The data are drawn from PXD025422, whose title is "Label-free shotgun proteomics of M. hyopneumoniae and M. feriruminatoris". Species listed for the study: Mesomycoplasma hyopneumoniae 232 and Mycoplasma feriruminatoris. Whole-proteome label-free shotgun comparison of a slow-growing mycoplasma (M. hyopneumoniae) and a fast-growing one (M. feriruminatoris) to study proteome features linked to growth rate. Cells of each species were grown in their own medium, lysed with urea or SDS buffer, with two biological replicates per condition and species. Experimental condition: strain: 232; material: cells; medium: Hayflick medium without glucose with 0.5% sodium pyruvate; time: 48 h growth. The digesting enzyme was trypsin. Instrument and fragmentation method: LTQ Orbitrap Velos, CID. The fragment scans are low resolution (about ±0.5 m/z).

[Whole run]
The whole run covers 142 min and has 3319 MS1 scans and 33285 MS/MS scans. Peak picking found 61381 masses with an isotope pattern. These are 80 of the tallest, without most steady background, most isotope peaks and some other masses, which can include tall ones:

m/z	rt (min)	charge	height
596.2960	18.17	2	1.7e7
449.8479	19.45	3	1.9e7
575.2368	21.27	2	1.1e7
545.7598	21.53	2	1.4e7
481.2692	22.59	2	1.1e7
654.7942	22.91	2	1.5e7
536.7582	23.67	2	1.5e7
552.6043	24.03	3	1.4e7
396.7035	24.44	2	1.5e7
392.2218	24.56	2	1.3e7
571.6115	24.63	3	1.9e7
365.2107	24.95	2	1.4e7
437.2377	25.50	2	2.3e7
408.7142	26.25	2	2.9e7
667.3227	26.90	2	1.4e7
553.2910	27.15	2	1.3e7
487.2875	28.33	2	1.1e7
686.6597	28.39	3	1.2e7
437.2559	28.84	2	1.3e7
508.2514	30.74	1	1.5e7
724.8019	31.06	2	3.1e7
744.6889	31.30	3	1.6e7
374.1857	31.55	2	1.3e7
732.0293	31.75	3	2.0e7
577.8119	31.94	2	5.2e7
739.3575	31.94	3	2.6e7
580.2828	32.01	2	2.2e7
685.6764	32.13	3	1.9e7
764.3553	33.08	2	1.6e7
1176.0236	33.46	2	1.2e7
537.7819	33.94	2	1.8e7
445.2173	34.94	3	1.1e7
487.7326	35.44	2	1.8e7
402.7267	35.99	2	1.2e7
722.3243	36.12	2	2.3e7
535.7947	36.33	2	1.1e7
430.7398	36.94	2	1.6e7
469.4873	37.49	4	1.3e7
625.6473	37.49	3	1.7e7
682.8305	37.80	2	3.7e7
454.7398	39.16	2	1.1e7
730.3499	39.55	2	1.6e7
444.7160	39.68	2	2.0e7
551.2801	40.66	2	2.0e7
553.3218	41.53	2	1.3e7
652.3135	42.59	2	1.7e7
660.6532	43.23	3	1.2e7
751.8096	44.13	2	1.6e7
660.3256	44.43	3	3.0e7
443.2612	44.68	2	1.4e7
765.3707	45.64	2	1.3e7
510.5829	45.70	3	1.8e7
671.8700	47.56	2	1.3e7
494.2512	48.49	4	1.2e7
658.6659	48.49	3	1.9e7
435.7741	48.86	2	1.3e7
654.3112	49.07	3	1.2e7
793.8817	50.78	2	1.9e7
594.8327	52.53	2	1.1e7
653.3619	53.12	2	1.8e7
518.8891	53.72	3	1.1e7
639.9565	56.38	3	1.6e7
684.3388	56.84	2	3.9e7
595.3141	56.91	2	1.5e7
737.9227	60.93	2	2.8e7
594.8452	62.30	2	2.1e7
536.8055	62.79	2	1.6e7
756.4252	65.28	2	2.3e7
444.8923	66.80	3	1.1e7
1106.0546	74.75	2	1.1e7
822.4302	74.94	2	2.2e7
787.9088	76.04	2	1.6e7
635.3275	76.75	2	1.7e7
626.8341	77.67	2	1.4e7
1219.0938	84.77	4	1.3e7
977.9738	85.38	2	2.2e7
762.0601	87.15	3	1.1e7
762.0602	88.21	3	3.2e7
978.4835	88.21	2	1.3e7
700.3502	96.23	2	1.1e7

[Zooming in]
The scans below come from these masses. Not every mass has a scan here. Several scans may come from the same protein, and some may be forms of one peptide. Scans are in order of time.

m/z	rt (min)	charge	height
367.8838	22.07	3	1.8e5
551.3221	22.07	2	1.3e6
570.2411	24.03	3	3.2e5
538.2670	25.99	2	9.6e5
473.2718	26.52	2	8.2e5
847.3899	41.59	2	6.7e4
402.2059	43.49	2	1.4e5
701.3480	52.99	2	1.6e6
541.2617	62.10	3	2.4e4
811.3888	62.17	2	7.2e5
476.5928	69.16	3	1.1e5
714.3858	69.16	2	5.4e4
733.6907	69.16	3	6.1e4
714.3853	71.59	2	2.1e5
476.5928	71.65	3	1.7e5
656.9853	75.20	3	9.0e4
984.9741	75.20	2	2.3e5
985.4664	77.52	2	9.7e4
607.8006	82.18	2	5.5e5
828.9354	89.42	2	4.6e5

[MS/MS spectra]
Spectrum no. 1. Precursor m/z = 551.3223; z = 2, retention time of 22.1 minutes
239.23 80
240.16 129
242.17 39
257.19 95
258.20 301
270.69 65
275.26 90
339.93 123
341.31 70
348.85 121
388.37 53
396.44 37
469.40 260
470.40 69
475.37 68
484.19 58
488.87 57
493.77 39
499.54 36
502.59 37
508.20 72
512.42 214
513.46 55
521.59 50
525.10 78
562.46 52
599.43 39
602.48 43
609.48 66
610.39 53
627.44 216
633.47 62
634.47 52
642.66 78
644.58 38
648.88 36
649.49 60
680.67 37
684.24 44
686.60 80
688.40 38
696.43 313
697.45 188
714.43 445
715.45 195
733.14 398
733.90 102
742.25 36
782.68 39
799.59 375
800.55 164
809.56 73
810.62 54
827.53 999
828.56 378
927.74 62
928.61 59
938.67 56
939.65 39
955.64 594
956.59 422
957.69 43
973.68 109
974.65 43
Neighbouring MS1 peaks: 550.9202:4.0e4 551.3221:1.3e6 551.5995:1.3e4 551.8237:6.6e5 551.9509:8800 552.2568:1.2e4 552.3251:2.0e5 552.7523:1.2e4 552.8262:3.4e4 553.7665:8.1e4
Marked peaks: 275.26 (y2 +QK); 388.37 (y3 +I); 475.37 (y4 +S); 562.46 (y5 +S); 633.47 (y6 +A); 341.31 (b3 +RAI); 469.40 (b4 +Q); 627.44 (b6 +AS); 714.43 (b7 +S); 827.53 (b8 +I); 955.64 (b9 +Q); 257.19 (y2-H2O); 258.20 (y2-NH3); 609.48 (b6-H2O); 696.43 (b7-H2O); 809.56 (b8-H2O); 938.67 (b9-NH3); 512.42 (a5); 599.43 (a6); 470.40 (b4 M+1); 715.45 (b7 M+1); 828.56 (b8 M+1); 939.65 (b9-NH3 M+1); 956.59 (b9 M+1)
ID: RAIQASSIQK, 99%

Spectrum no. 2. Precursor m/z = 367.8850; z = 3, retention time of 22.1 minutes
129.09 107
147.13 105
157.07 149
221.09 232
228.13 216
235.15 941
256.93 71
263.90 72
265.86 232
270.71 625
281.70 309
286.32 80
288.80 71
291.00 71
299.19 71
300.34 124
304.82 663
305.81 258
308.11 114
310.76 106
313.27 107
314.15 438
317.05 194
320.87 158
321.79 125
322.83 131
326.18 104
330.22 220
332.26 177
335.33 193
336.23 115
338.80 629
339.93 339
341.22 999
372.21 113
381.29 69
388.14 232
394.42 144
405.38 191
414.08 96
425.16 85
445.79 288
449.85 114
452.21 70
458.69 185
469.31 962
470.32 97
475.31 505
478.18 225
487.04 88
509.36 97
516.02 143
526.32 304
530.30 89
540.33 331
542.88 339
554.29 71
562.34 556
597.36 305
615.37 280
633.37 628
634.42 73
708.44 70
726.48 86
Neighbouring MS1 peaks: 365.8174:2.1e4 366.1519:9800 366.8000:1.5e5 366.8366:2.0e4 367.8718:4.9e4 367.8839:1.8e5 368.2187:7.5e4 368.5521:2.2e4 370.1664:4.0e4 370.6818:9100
Same neutral mass as scan 1, in a different charge state and at about the same time. Shared peaks include that scan's b3, b4, y3, y4, y5 and y6.
Marked peaks: 147.13 (y1 +K); 388.14 (y3 +IQ); 475.31 (y4 +S); 562.34 (y5 +S); 281.70 (y5++); 633.37 (y6 +A); 381.29 (y7++ +Q); 228.13 (b2 +RA); 341.22 (b3 +I); 469.31 (b4 +Q); 235.15 (b4++); 540.33 (b5 +A); 270.71 (b5++); 314.15 (b6++ +S); 452.21 (b4-NH3); 405.38 (b8-H2O++); 313.27 (a3); 129.09 (a1 or y1-H2O); 470.32 (b4 M+1); 634.42 (y6 M+1)
ID: RAIQASSIQK, 99%

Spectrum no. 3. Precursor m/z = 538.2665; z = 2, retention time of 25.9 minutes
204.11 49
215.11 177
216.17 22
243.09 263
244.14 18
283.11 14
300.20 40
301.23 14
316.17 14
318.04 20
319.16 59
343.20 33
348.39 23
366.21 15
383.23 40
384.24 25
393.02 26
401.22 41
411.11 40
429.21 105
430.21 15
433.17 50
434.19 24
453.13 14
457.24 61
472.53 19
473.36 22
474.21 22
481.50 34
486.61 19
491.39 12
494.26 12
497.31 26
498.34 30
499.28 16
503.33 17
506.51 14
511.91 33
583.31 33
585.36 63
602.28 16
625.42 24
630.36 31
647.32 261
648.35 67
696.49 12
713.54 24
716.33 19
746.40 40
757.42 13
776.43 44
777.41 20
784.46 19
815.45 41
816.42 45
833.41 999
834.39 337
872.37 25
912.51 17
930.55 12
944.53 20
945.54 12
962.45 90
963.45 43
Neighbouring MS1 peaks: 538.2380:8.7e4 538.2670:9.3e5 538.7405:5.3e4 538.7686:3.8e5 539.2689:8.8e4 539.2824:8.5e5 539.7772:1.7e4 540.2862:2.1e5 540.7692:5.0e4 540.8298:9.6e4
Marked peaks: 204.11 (y2 +GK); 319.16 (y3 +N[Deamidated]); 433.17 (y4 +N); 647.32 (y6 +IT); 776.43 (y7 +E); 833.41 (y8 +G); 962.45 (y9 +E); 243.09 (b2 +IE); 300.20 (b3 +G); 429.21 (b4 +E); 757.42 (b7 +ITN); 872.37 (b8 +N[Deamidated]); 630.36 (y6-NH3); 815.45 (y8-H2O); 816.42 (y8-NH3); 944.53 (y9-H2O); 411.11 (b4-H2O); 625.42 (b6-H2O); 215.11 (a2); 401.22 (a4); 430.21 (b4 M+1); 648.35 (y6 M+1); 777.41 (y7 M+1); 834.39 (y8 M+1); 945.54 (y9-H2O M+1); 963.45 (y9 M+1)
ID: IEGEITNN[Deamidated]GK, 95%

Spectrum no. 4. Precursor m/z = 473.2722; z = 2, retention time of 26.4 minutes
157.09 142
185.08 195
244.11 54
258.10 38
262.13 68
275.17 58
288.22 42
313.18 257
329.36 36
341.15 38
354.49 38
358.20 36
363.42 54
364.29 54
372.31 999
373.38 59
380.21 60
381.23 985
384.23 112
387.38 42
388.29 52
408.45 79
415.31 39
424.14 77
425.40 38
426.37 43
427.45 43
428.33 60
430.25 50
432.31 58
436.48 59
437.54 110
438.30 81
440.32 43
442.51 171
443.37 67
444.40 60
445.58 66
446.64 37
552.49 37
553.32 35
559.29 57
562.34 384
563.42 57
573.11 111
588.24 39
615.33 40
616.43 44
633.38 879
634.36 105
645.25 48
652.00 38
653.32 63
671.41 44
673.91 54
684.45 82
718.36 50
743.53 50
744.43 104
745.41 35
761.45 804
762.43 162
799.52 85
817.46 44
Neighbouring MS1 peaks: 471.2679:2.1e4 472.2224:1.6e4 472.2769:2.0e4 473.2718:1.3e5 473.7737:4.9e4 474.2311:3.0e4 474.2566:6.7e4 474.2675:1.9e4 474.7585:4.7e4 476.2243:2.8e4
Against scan 1, this peptide measures about 156.10 Da lighter. Recurring here: scan 1's y2, y3, y5 and y6. Moved by the same mass: that scan's b3 to 185.08 (b2 here), b4 to 313.18 (b3 here), b8 to 671.41 (b7 here), b9 to 799.52 (b8 here).
Marked peaks: 275.17 (y2 +QK); 388.29 (y3 +I); 562.34 (y5 +SS); 633.38 (y6 +A); 761.45 (y7 +Q); 381.23 (y7++); 185.08 (b2 +AI); 313.18 (b3 +Q); 384.23 (b4 +A); 671.41 (b7 +SSI); 799.52 (b8 +Q); 615.33 (y6-H2O); 744.43 (y7-NH3); 372.31 (y7-H2O++); 653.32 (b7-H2O); 157.09 (a2); 563.42 (y5 M+1); 634.36 (y6 M+1); 745.41 (y7-NH3 M+1); 762.43 (y7 M+1)
ID: AIQASSIQK, 99%

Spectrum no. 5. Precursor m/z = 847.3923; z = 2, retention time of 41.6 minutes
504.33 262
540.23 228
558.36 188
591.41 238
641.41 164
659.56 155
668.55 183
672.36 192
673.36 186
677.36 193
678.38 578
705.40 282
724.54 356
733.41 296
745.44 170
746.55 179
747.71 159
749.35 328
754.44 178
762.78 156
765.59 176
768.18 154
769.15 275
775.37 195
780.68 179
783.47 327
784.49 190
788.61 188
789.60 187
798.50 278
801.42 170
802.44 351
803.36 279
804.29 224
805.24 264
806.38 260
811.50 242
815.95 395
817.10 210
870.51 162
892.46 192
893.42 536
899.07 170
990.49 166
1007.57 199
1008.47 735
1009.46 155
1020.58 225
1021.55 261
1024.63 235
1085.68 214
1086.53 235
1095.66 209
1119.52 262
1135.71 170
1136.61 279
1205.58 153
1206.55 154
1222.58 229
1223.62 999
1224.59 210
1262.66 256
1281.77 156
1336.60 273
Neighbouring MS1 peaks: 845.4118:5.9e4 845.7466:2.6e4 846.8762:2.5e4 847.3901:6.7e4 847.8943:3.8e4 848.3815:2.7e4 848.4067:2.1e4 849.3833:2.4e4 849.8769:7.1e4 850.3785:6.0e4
Marked peaks: 504.33 (y4); 591.41 (y5 +S); 678.38 (y6 +S); 806.38 (y7 +Q); 893.42 (y8 +S); 1008.47 (y9 +D); 1136.61 (y10 +Q); 1223.62 (y11 +S); 1336.60 (y12 +L); 733.41 (y13++ +E); 558.36 (b5); 801.42 (b7 +QD); 990.49 (y9-H2O); 1119.52 (y10-NH3); 1205.58 (y11-H2O); 1206.55 (y11-NH3); 724.54 (y13-H2O++); 540.23 (b5-H2O); 870.51 (b8-H2O); 1086.53 (b10-NH3); 1009.46 (y9 M+1); 1224.59 (y11 M+1)
ID: EVELSQDSQSSN[Deamidated]EIK, 95%

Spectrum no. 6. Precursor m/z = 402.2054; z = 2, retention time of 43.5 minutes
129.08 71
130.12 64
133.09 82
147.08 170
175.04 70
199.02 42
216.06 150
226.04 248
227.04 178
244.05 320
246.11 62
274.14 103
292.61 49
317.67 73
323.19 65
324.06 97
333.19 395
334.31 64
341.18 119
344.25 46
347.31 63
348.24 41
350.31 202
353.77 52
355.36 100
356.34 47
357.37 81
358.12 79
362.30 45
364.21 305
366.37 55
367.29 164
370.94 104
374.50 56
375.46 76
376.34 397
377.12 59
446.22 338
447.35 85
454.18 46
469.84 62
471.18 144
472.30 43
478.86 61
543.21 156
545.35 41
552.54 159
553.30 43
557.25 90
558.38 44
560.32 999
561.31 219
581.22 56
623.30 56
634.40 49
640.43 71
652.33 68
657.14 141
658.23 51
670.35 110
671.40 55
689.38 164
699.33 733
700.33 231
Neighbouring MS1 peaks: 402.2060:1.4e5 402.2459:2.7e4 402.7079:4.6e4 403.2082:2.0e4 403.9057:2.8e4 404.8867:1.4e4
Marked peaks: 175.04 (y1 +R); 246.11 (y2 +A); 333.19 (y3 +S); 560.32 (y5 +LN); 689.38 (y6 +E); 244.05 (b2 +NE); 471.18 (b4 +LN); 226.04 (b2-H2O); 454.18 (b4-NH3); 216.06 (a2); 472.30 (b4 M+1); 561.31 (y5 M+1)
ID: NELNSAR, 50% / NEGGIWK, 40%
Different peptides fit this precursor.

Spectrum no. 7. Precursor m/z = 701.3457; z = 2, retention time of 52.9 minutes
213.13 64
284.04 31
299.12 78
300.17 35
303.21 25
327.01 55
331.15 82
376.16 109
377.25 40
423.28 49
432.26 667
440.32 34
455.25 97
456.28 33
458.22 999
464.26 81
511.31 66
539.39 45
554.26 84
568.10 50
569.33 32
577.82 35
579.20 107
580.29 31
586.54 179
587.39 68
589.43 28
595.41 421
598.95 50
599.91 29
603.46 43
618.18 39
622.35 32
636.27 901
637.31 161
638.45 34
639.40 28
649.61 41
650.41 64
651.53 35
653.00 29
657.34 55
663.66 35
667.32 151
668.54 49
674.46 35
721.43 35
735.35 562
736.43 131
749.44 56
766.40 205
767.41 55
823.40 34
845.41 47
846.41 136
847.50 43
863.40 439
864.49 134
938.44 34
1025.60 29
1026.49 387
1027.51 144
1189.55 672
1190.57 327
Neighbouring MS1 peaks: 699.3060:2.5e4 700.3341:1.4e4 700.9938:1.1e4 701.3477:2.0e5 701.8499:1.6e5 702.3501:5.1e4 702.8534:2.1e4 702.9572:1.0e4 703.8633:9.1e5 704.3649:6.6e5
Marked peaks: 464.26 (y4); 579.20 (y5 +D); 636.27 (y6 +G); 735.35 (y7 +V); 863.40 (y8 +Q); 432.26 (y8++); 1026.49 (y9 +Y); 1189.55 (y10 +Y); 595.41 (y10++); 213.13 (b2 +LV); 376.16 (b3 +Y); 539.39 (b4 +Y); 667.32 (b5 +Q); 766.40 (b6 +V); 823.40 (b7 +G); 938.44 (b8 +D); 1025.60 (b9 +S); 618.18 (y6-H2O); 845.41 (y8-H2O); 846.41 (y8-NH3); 586.54 (y10-H2O++); 650.41 (b5-NH3); 749.44 (b6-NH3); 511.31 (a4); 580.29 (y5 M+1); 637.31 (y6 M+1); 651.53 (b5-NH3 M+1); 736.43 (y7 M+1); 767.41 (b6 M+1); 847.50 (y8-NH3 M+1); 864.49 (y8 M+1); 1027.51 (y9 M+1); 1190.57 (y10 M+1)
ID: LVYYQVGDSTEK, 99%

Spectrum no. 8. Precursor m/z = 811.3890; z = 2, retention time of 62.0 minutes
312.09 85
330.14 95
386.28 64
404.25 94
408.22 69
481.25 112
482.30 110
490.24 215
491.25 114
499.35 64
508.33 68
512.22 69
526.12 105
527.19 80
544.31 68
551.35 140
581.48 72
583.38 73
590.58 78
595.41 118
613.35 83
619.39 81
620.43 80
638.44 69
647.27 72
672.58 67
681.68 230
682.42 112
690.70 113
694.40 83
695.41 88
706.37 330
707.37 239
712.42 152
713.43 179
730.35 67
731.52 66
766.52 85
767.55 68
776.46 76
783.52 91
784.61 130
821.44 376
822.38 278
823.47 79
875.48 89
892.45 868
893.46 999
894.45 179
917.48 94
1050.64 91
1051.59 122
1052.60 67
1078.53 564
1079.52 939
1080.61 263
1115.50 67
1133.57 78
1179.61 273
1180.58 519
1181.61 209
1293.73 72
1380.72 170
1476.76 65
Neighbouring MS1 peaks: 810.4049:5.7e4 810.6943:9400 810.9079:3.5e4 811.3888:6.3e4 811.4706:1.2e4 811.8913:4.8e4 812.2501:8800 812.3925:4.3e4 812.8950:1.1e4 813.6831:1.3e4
Marked peaks: 490.24 (y4); 619.39 (y5 +E); 706.37 (y6 +S); 821.44 (y7 +D); 892.45 (y8 +A); 1078.53 (y9 +W); 1179.61 (y10 +T); 590.58 (y10++); 690.70 (y12++ +SL); 330.14 (b3 +LES); 544.31 (b5 +LT); 730.35 (b6 +W); 386.28 (y3-NH3); 875.48 (y8-NH3); 581.48 (y10-H2O++); 312.09 (b3-H2O); 712.42 (b6-H2O); 713.43 (b6-NH3); 783.52 (b7-H2O); 1115.50 (b10-NH3)
ID: LESLTWADSESQQK, 99%

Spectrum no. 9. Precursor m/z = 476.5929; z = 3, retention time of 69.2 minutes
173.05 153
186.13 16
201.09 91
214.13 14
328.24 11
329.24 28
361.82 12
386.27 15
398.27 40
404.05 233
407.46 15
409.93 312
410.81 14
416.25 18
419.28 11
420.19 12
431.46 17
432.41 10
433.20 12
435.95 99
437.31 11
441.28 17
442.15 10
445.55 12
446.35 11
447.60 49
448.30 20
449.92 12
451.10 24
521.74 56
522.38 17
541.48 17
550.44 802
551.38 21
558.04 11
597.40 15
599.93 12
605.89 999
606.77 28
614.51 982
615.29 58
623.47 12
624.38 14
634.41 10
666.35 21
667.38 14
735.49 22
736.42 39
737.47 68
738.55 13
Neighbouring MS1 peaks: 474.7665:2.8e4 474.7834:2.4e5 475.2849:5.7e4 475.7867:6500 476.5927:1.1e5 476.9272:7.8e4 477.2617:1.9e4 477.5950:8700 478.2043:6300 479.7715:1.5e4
Marked peaks: 666.35 (y6); 435.95 (y8++ +GF); 521.74 (y10++ +GN[Deamidated]); 550.44 (y11++ +G); 614.51 (y12++ +Q); 409.93 (y12+++); 447.60 (y13+++ +L); 201.09 (b2 +SL); 329.24 (b3 +Q); 615.29 (b7); 173.05 (a2)
ID: SLQGGN[Deamidated]GFHIVGLK, 95%

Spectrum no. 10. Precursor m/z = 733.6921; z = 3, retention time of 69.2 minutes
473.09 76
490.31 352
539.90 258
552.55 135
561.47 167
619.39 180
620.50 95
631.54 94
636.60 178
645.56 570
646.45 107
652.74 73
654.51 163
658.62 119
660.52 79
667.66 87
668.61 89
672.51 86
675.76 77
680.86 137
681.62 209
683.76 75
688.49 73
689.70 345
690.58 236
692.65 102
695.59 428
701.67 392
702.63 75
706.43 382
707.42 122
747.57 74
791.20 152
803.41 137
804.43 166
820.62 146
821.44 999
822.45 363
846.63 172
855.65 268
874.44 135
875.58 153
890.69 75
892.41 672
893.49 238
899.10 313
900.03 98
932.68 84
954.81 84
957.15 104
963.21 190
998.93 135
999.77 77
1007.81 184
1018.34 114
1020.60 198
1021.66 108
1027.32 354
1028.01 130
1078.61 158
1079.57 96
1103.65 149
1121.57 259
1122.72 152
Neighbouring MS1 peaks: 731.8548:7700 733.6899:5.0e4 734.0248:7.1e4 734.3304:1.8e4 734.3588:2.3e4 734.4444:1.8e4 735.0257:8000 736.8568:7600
Relative to scan 8, this peptide measures about 577.29 Da heavier. The peaks in common include scan 8's y4, y5, y6, y7, y8 and y9. Shifted by that mass: scan 8's b5 to 1121.57 (b10 here).
Marked peaks: 490.31 (y4); 619.39 (y5 +E); 706.43 (y6 +S); 821.44 (y7 +D); 892.41 (y8 +A); 1078.61 (y9 +W); 539.90 (y9++); 875.58 (y15++); 957.15 (y16++ +Y); 1007.81 (y17++ +T); 1020.60 (b9); 1121.57 (b10 +T); 561.47 (b10++); 654.51 (b11++ +W); 747.57 (b13++ +AD); 791.20 (b14++ +S); 855.65 (b15++ +E); 899.10 (b16++ +S); 963.21 (b17++ +Q); 1027.32 (b18++ +Q); 688.49 (y6-H2O); 804.43 (y7-NH3); 874.44 (y8-H2O); 1103.65 (b10-H2O); 645.56 (b11-H2O++); 846.63 (b15-H2O++); 803.41 (y7-H2O or b7-NH3); 620.50 (y5 M+1); 707.42 (y6 M+1); 822.45 (y7 M+1); 893.49 (y8 M+1); 1021.66 (b9 M+1); 1079.57 (y9 M+1); 1122.72 (b10 M+1)
ID: NATYKLESLTWADSESQQK, 99%

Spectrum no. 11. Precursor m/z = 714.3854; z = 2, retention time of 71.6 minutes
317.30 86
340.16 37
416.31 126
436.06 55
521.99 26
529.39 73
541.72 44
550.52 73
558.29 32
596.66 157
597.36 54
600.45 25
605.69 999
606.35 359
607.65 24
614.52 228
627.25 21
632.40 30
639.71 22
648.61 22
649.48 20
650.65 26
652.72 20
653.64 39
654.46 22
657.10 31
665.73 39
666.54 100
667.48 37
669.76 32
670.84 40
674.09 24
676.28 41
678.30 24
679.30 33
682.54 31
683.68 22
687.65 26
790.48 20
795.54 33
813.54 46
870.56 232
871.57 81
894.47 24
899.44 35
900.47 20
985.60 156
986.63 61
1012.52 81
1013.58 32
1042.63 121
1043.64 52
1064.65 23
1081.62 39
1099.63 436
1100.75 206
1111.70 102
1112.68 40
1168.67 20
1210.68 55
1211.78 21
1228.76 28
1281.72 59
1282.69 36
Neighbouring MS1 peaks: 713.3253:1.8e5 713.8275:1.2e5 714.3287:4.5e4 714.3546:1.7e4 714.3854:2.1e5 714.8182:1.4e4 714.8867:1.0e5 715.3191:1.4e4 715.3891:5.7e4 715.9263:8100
Marked peaks: 317.30 (y3 +GLK); 416.31 (y4 +V); 529.39 (y5 +I); 666.54 (y6 +H); 813.54 (y7 +F); 870.56 (y8 +G); 985.60 (y9 +N[Deamidated]); 1042.63 (y10 +G); 1099.63 (y11 +G); 614.52 (y12++ +Q); 558.29 (b6); 899.44 (b9 +GFH); 1012.52 (b10 +I); 1111.70 (b11 +V); 1168.67 (b12 +G); 1281.72 (b13 +L); 795.54 (y7-H2O); 1081.62 (y11-H2O); 1210.68 (y12-NH3); 597.36 (b7-H2O); 667.48 (y6 M+1); 871.57 (y8 M+1); 900.47 (b9 M+1); 986.63 (y9 M+1); 1013.58 (b10 M+1); 1043.64 (y10 M+1); 1100.75 (y11 M+1); 1112.68 (b11 M+1); 1211.78 (y12-NH3 M+1); 1282.69 (b13 M+1)
ID: SLQGGN[Deamidated]GFHIVGLK, 99%

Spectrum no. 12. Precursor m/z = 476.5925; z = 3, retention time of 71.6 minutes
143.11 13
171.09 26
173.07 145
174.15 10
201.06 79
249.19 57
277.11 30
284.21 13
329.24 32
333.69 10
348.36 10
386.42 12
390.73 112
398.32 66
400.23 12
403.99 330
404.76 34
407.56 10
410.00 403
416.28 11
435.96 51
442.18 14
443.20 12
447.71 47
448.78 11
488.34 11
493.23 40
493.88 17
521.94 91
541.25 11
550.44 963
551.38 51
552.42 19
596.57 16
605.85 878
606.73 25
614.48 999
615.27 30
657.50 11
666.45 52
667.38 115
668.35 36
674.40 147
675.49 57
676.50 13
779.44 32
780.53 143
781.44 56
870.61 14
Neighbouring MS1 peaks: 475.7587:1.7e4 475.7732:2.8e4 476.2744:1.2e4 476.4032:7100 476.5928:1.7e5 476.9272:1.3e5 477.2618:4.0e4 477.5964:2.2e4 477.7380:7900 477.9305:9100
The same precursor as scan 9, but 2 min later. The peaks in common include scan 9's b3, y6, y8++, y10++, y11++, y12++, y12+++ and y13+++.
Marked peaks: 666.45 (y6); 435.96 (y8++ +GF); 493.23 (y9++ +N[Deamidated]); 521.94 (y10++ +G); 550.44 (y11++ +G); 614.48 (y12++ +Q); 410.00 (y12+++); 447.71 (y13+++ +L); 201.06 (b2 +SL); 329.24 (b3 +Q); 173.07 (a2)
ID: SLQGGN[Deamidated]GFHIVGLK, 98%

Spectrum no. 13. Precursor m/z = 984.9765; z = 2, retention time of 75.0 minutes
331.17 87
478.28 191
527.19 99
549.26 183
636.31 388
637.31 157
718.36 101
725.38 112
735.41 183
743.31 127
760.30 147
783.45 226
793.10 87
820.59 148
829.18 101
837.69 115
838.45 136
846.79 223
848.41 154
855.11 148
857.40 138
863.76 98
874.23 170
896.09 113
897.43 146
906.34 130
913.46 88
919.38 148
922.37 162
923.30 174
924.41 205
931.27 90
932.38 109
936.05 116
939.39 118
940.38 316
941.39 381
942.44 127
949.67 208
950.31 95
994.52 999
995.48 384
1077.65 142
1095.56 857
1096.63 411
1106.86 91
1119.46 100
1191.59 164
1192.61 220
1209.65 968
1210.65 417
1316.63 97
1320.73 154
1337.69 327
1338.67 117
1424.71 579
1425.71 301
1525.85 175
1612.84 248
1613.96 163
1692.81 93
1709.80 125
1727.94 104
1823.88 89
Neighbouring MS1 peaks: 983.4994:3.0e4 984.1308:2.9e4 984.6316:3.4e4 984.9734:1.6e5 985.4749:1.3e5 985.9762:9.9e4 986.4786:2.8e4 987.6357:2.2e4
Marked peaks: 331.17 (y3 +AIK); 478.28 (y4 +F); 549.26 (y5 +A); 636.31 (y6 +S); 783.45 (y7 +F); 897.43 (y8 +N); 994.52 (y9 +P); 1095.56 (y10 +T); 1209.65 (y11 +N); 1337.69 (y12 +Q); 1424.71 (y13 +S); 1525.85 (y14 +T); 1612.84 (y15 +S); 760.30 (b7); 874.23 (b8 +N); 1077.65 (y10-H2O); 1191.59 (y11-H2O); 1192.61 (y11-NH3); 1320.73 (y12-NH3); 527.19 (b5-H2O); 743.31 (b7-NH3); 857.40 (b8-NH3); 1316.63 (b12-NH3); 1692.81 (b16-NH3); 1709.80 (b16 or y16-NH3); 637.31 (y6 M+1); 995.48 (y9 M+1); 1096.63 (y10 M+1); 1210.65 (y11 M+1); 1338.67 (y12 M+1); 1425.71 (y13 M+1); 1613.96 (y15 M+1)
ID: NQNSTSQNTPNFSAFAIK, 99%

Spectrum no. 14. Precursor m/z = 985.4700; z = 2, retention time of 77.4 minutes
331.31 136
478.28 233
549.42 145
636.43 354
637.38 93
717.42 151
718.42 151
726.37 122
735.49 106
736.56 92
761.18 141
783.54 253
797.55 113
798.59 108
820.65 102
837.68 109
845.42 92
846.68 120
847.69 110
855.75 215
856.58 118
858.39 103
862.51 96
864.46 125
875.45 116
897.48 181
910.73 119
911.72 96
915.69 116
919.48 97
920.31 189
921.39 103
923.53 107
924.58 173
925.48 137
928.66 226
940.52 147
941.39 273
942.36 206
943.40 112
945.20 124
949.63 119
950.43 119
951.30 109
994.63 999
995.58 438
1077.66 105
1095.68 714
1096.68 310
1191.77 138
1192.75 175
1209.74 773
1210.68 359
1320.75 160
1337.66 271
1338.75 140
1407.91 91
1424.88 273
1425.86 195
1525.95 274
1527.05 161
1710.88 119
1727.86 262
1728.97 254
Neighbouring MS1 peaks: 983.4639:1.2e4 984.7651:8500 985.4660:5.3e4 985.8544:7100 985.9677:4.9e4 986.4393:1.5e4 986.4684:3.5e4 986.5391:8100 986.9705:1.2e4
Against scan 13, the neutral mass is about 0.99 Da heavier. The peaks in common include that scan's y7, y8, y9, y10, y11, y12, y13 and y14.
Marked peaks: 331.31 (y3 +AIK); 478.28 (y4 +F); 549.42 (y5 +A); 636.43 (y6 +S); 783.54 (y7 +F); 897.48 (y8 +N); 994.63 (y9 +P); 1095.68 (y10 +T); 1209.74 (y11 +N); 1337.66 (y12 +Q); 1424.88 (y13 +S); 1525.95 (y14 +T); 1727.86 (y16 +N[Deamidated]S); 864.46 (y16++); 928.66 (y17++ +Q); 875.45 (b8); 1077.66 (y10-H2O); 1320.75 (y12-NH3); 858.39 (b8-NH3); 1710.88 (b16 or y16-NH3); 637.38 (y6 M+1); 995.58 (y9 M+1); 1096.68 (y10 M+1); 1210.68 (y11 M+1); 1338.75 (y12 M+1); 1425.86 (y13 M+1); 1527.05 (y14 M+1); 1728.97 (y16 M+1)
ID: NQN[Deamidated]STSQNTPNFSAFAIK, 80% / none of these, 20%

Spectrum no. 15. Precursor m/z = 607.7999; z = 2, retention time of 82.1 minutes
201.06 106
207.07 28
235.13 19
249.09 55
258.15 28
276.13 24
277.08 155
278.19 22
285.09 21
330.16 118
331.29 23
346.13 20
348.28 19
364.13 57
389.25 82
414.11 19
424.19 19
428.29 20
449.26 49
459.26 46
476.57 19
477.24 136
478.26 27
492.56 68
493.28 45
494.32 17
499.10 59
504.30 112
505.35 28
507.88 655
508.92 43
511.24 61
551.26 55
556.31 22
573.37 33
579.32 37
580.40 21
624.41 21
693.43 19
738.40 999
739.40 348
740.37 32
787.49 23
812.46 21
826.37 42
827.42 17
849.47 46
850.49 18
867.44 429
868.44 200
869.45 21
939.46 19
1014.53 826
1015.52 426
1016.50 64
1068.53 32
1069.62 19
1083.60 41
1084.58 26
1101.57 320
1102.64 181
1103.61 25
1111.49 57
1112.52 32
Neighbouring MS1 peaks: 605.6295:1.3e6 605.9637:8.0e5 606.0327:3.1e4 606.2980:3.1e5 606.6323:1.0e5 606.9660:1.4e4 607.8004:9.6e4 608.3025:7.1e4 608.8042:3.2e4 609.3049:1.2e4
Marked peaks: 276.13 (y2 +EK); 389.25 (y3 +L); 504.30 (y4 +D); 738.40 (y6 +FS); 867.44 (y7 +E); 1014.53 (y8 +F); 507.88 (y8++); 1101.57 (y9 +S); 551.26 (y9++); 201.06 (b2 +IS); 477.24 (b4 +FE); 624.41 (b5 +F); 826.37 (b7 +SD); 939.46 (b8 +L); 1068.53 (b9 +E); 258.15 (y2-H2O); 573.37 (y5-H2O); 849.47 (y7-H2O); 1083.60 (y9-H2O); 330.16 (b3-H2O); 459.26 (b4-H2O); 693.43 (b6-H2O); 449.26 (a4); 478.26 (b4 M+1); 505.35 (y4 M+1); 739.40 (y6 M+1); 827.42 (b7 M+1); 868.44 (y7 M+1); 1015.52 (y8 M+1); 1069.62 (b9 M+1); 1102.64 (y9 M+1)
ID: ISFEFSDLEK, 99%

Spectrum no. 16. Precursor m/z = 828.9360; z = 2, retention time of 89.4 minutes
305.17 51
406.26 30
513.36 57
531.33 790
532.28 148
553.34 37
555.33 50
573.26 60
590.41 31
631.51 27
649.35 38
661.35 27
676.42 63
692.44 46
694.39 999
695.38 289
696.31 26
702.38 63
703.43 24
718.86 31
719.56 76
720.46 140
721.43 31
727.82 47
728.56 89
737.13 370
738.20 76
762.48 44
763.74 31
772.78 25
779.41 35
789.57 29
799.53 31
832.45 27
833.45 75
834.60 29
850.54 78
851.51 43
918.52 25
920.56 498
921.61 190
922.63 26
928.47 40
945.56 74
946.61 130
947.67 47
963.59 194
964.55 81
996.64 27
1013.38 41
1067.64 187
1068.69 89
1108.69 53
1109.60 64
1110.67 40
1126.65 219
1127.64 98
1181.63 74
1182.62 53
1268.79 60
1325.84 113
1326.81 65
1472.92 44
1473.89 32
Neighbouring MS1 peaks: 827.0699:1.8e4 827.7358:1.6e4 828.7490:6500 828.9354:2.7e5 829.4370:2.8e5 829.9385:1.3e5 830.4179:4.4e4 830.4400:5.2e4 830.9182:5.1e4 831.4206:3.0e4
Marked peaks: 305.17 (y3 +SAK); 531.33 (y5 +PE); 694.39 (y6 +Y); 920.56 (y8 +II); 1067.64 (y9 +F); 1181.63 (y10 +N); 1268.79 (y11 +S); 1325.84 (y12 +G); 1472.92 (y13 +F); 737.13 (y13++); 590.41 (b6); 850.54 (b8 +FI); 963.59 (b9 +I); 1126.65 (b10 +Y); 513.36 (y5-H2O); 676.42 (y6-H2O); 573.26 (b6-NH3); 720.46 (b7-NH3); 832.45 (b8-H2O); 833.45 (b8-NH3); 945.56 (b9-H2O); 946.61 (b9-NH3); 1108.69 (b10-H2O); 1109.60 (b10-NH3); 532.28 (y5 M+1); 695.38 (y6 M+1); 721.43 (b7-NH3 M+1); 834.60 (b8-NH3 M+1); 851.51 (b8 M+1); 921.61 (y8 M+1); 947.67 (b9-NH3 M+1); 964.55 (b9 M+1); 1068.69 (y9 M+1); 1110.67 (b10-NH3 M+1); 1127.64 (b10 M+1); 1182.62 (y10 M+1); 1326.81 (y12 M+1); 1473.89 (y13 M+1)
ID: IAFGSNFIIYPESAK, 99%

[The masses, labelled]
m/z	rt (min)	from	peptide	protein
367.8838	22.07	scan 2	RAIQASSIQK	mhp446
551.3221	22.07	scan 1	RAIQASSIQK	mhp446
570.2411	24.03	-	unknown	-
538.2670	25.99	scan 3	IEGEITNN[Deamidated]GK	mhp446
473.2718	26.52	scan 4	AIQASSIQK	mhp446
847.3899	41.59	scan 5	EVELSQDSQSSN[Deamidated]EIK	mhp446
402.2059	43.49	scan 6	NELNSAR (uncertain)	mhp446, if the peptide is right
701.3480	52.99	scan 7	LVYYQVGDSTEK	mhp446
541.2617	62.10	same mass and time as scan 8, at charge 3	LESLTWADSESQQK	mhp446
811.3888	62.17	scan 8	LESLTWADSESQQK	mhp446
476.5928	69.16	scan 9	SLQGGN[Deamidated]GFHIVGLK	mhp446
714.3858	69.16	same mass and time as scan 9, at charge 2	SLQGGN[Deamidated]GFHIVGLK	mhp446
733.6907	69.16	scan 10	NATYKLESLTWADSESQQK	mhp446
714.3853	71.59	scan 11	SLQGGN[Deamidated]GFHIVGLK	mhp446
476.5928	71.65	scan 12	SLQGGN[Deamidated]GFHIVGLK	mhp446
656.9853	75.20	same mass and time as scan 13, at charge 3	NQNSTSQNTPNFSAFAIK	mhp446
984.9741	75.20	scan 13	NQNSTSQNTPNFSAFAIK	mhp446
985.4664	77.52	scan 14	NQN[Deamidated]STSQNTPNFSAFAIK (uncertain)	mhp446, if the peptide is right
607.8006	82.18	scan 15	ISFEFSDLEK	mhp446
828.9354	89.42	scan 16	IAFGSNFIIYPESAK	mhp446

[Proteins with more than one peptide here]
- Scans 1, 2, 3, 4, 5, 7, 8, 9, 10, 11, 12, 13, 15 and 16: 11 peptides of DUF1410 domain-containing protein (mhp446, Q600K9, Mesomycoplasma hyopneumoniae). These scans cover residues 1714-1742, 1755-1772, 1782-1806, 1844-1870, 1877-1890 and 1901-1910 of its 3834 residues. Scans 6 and 14 may belong here too.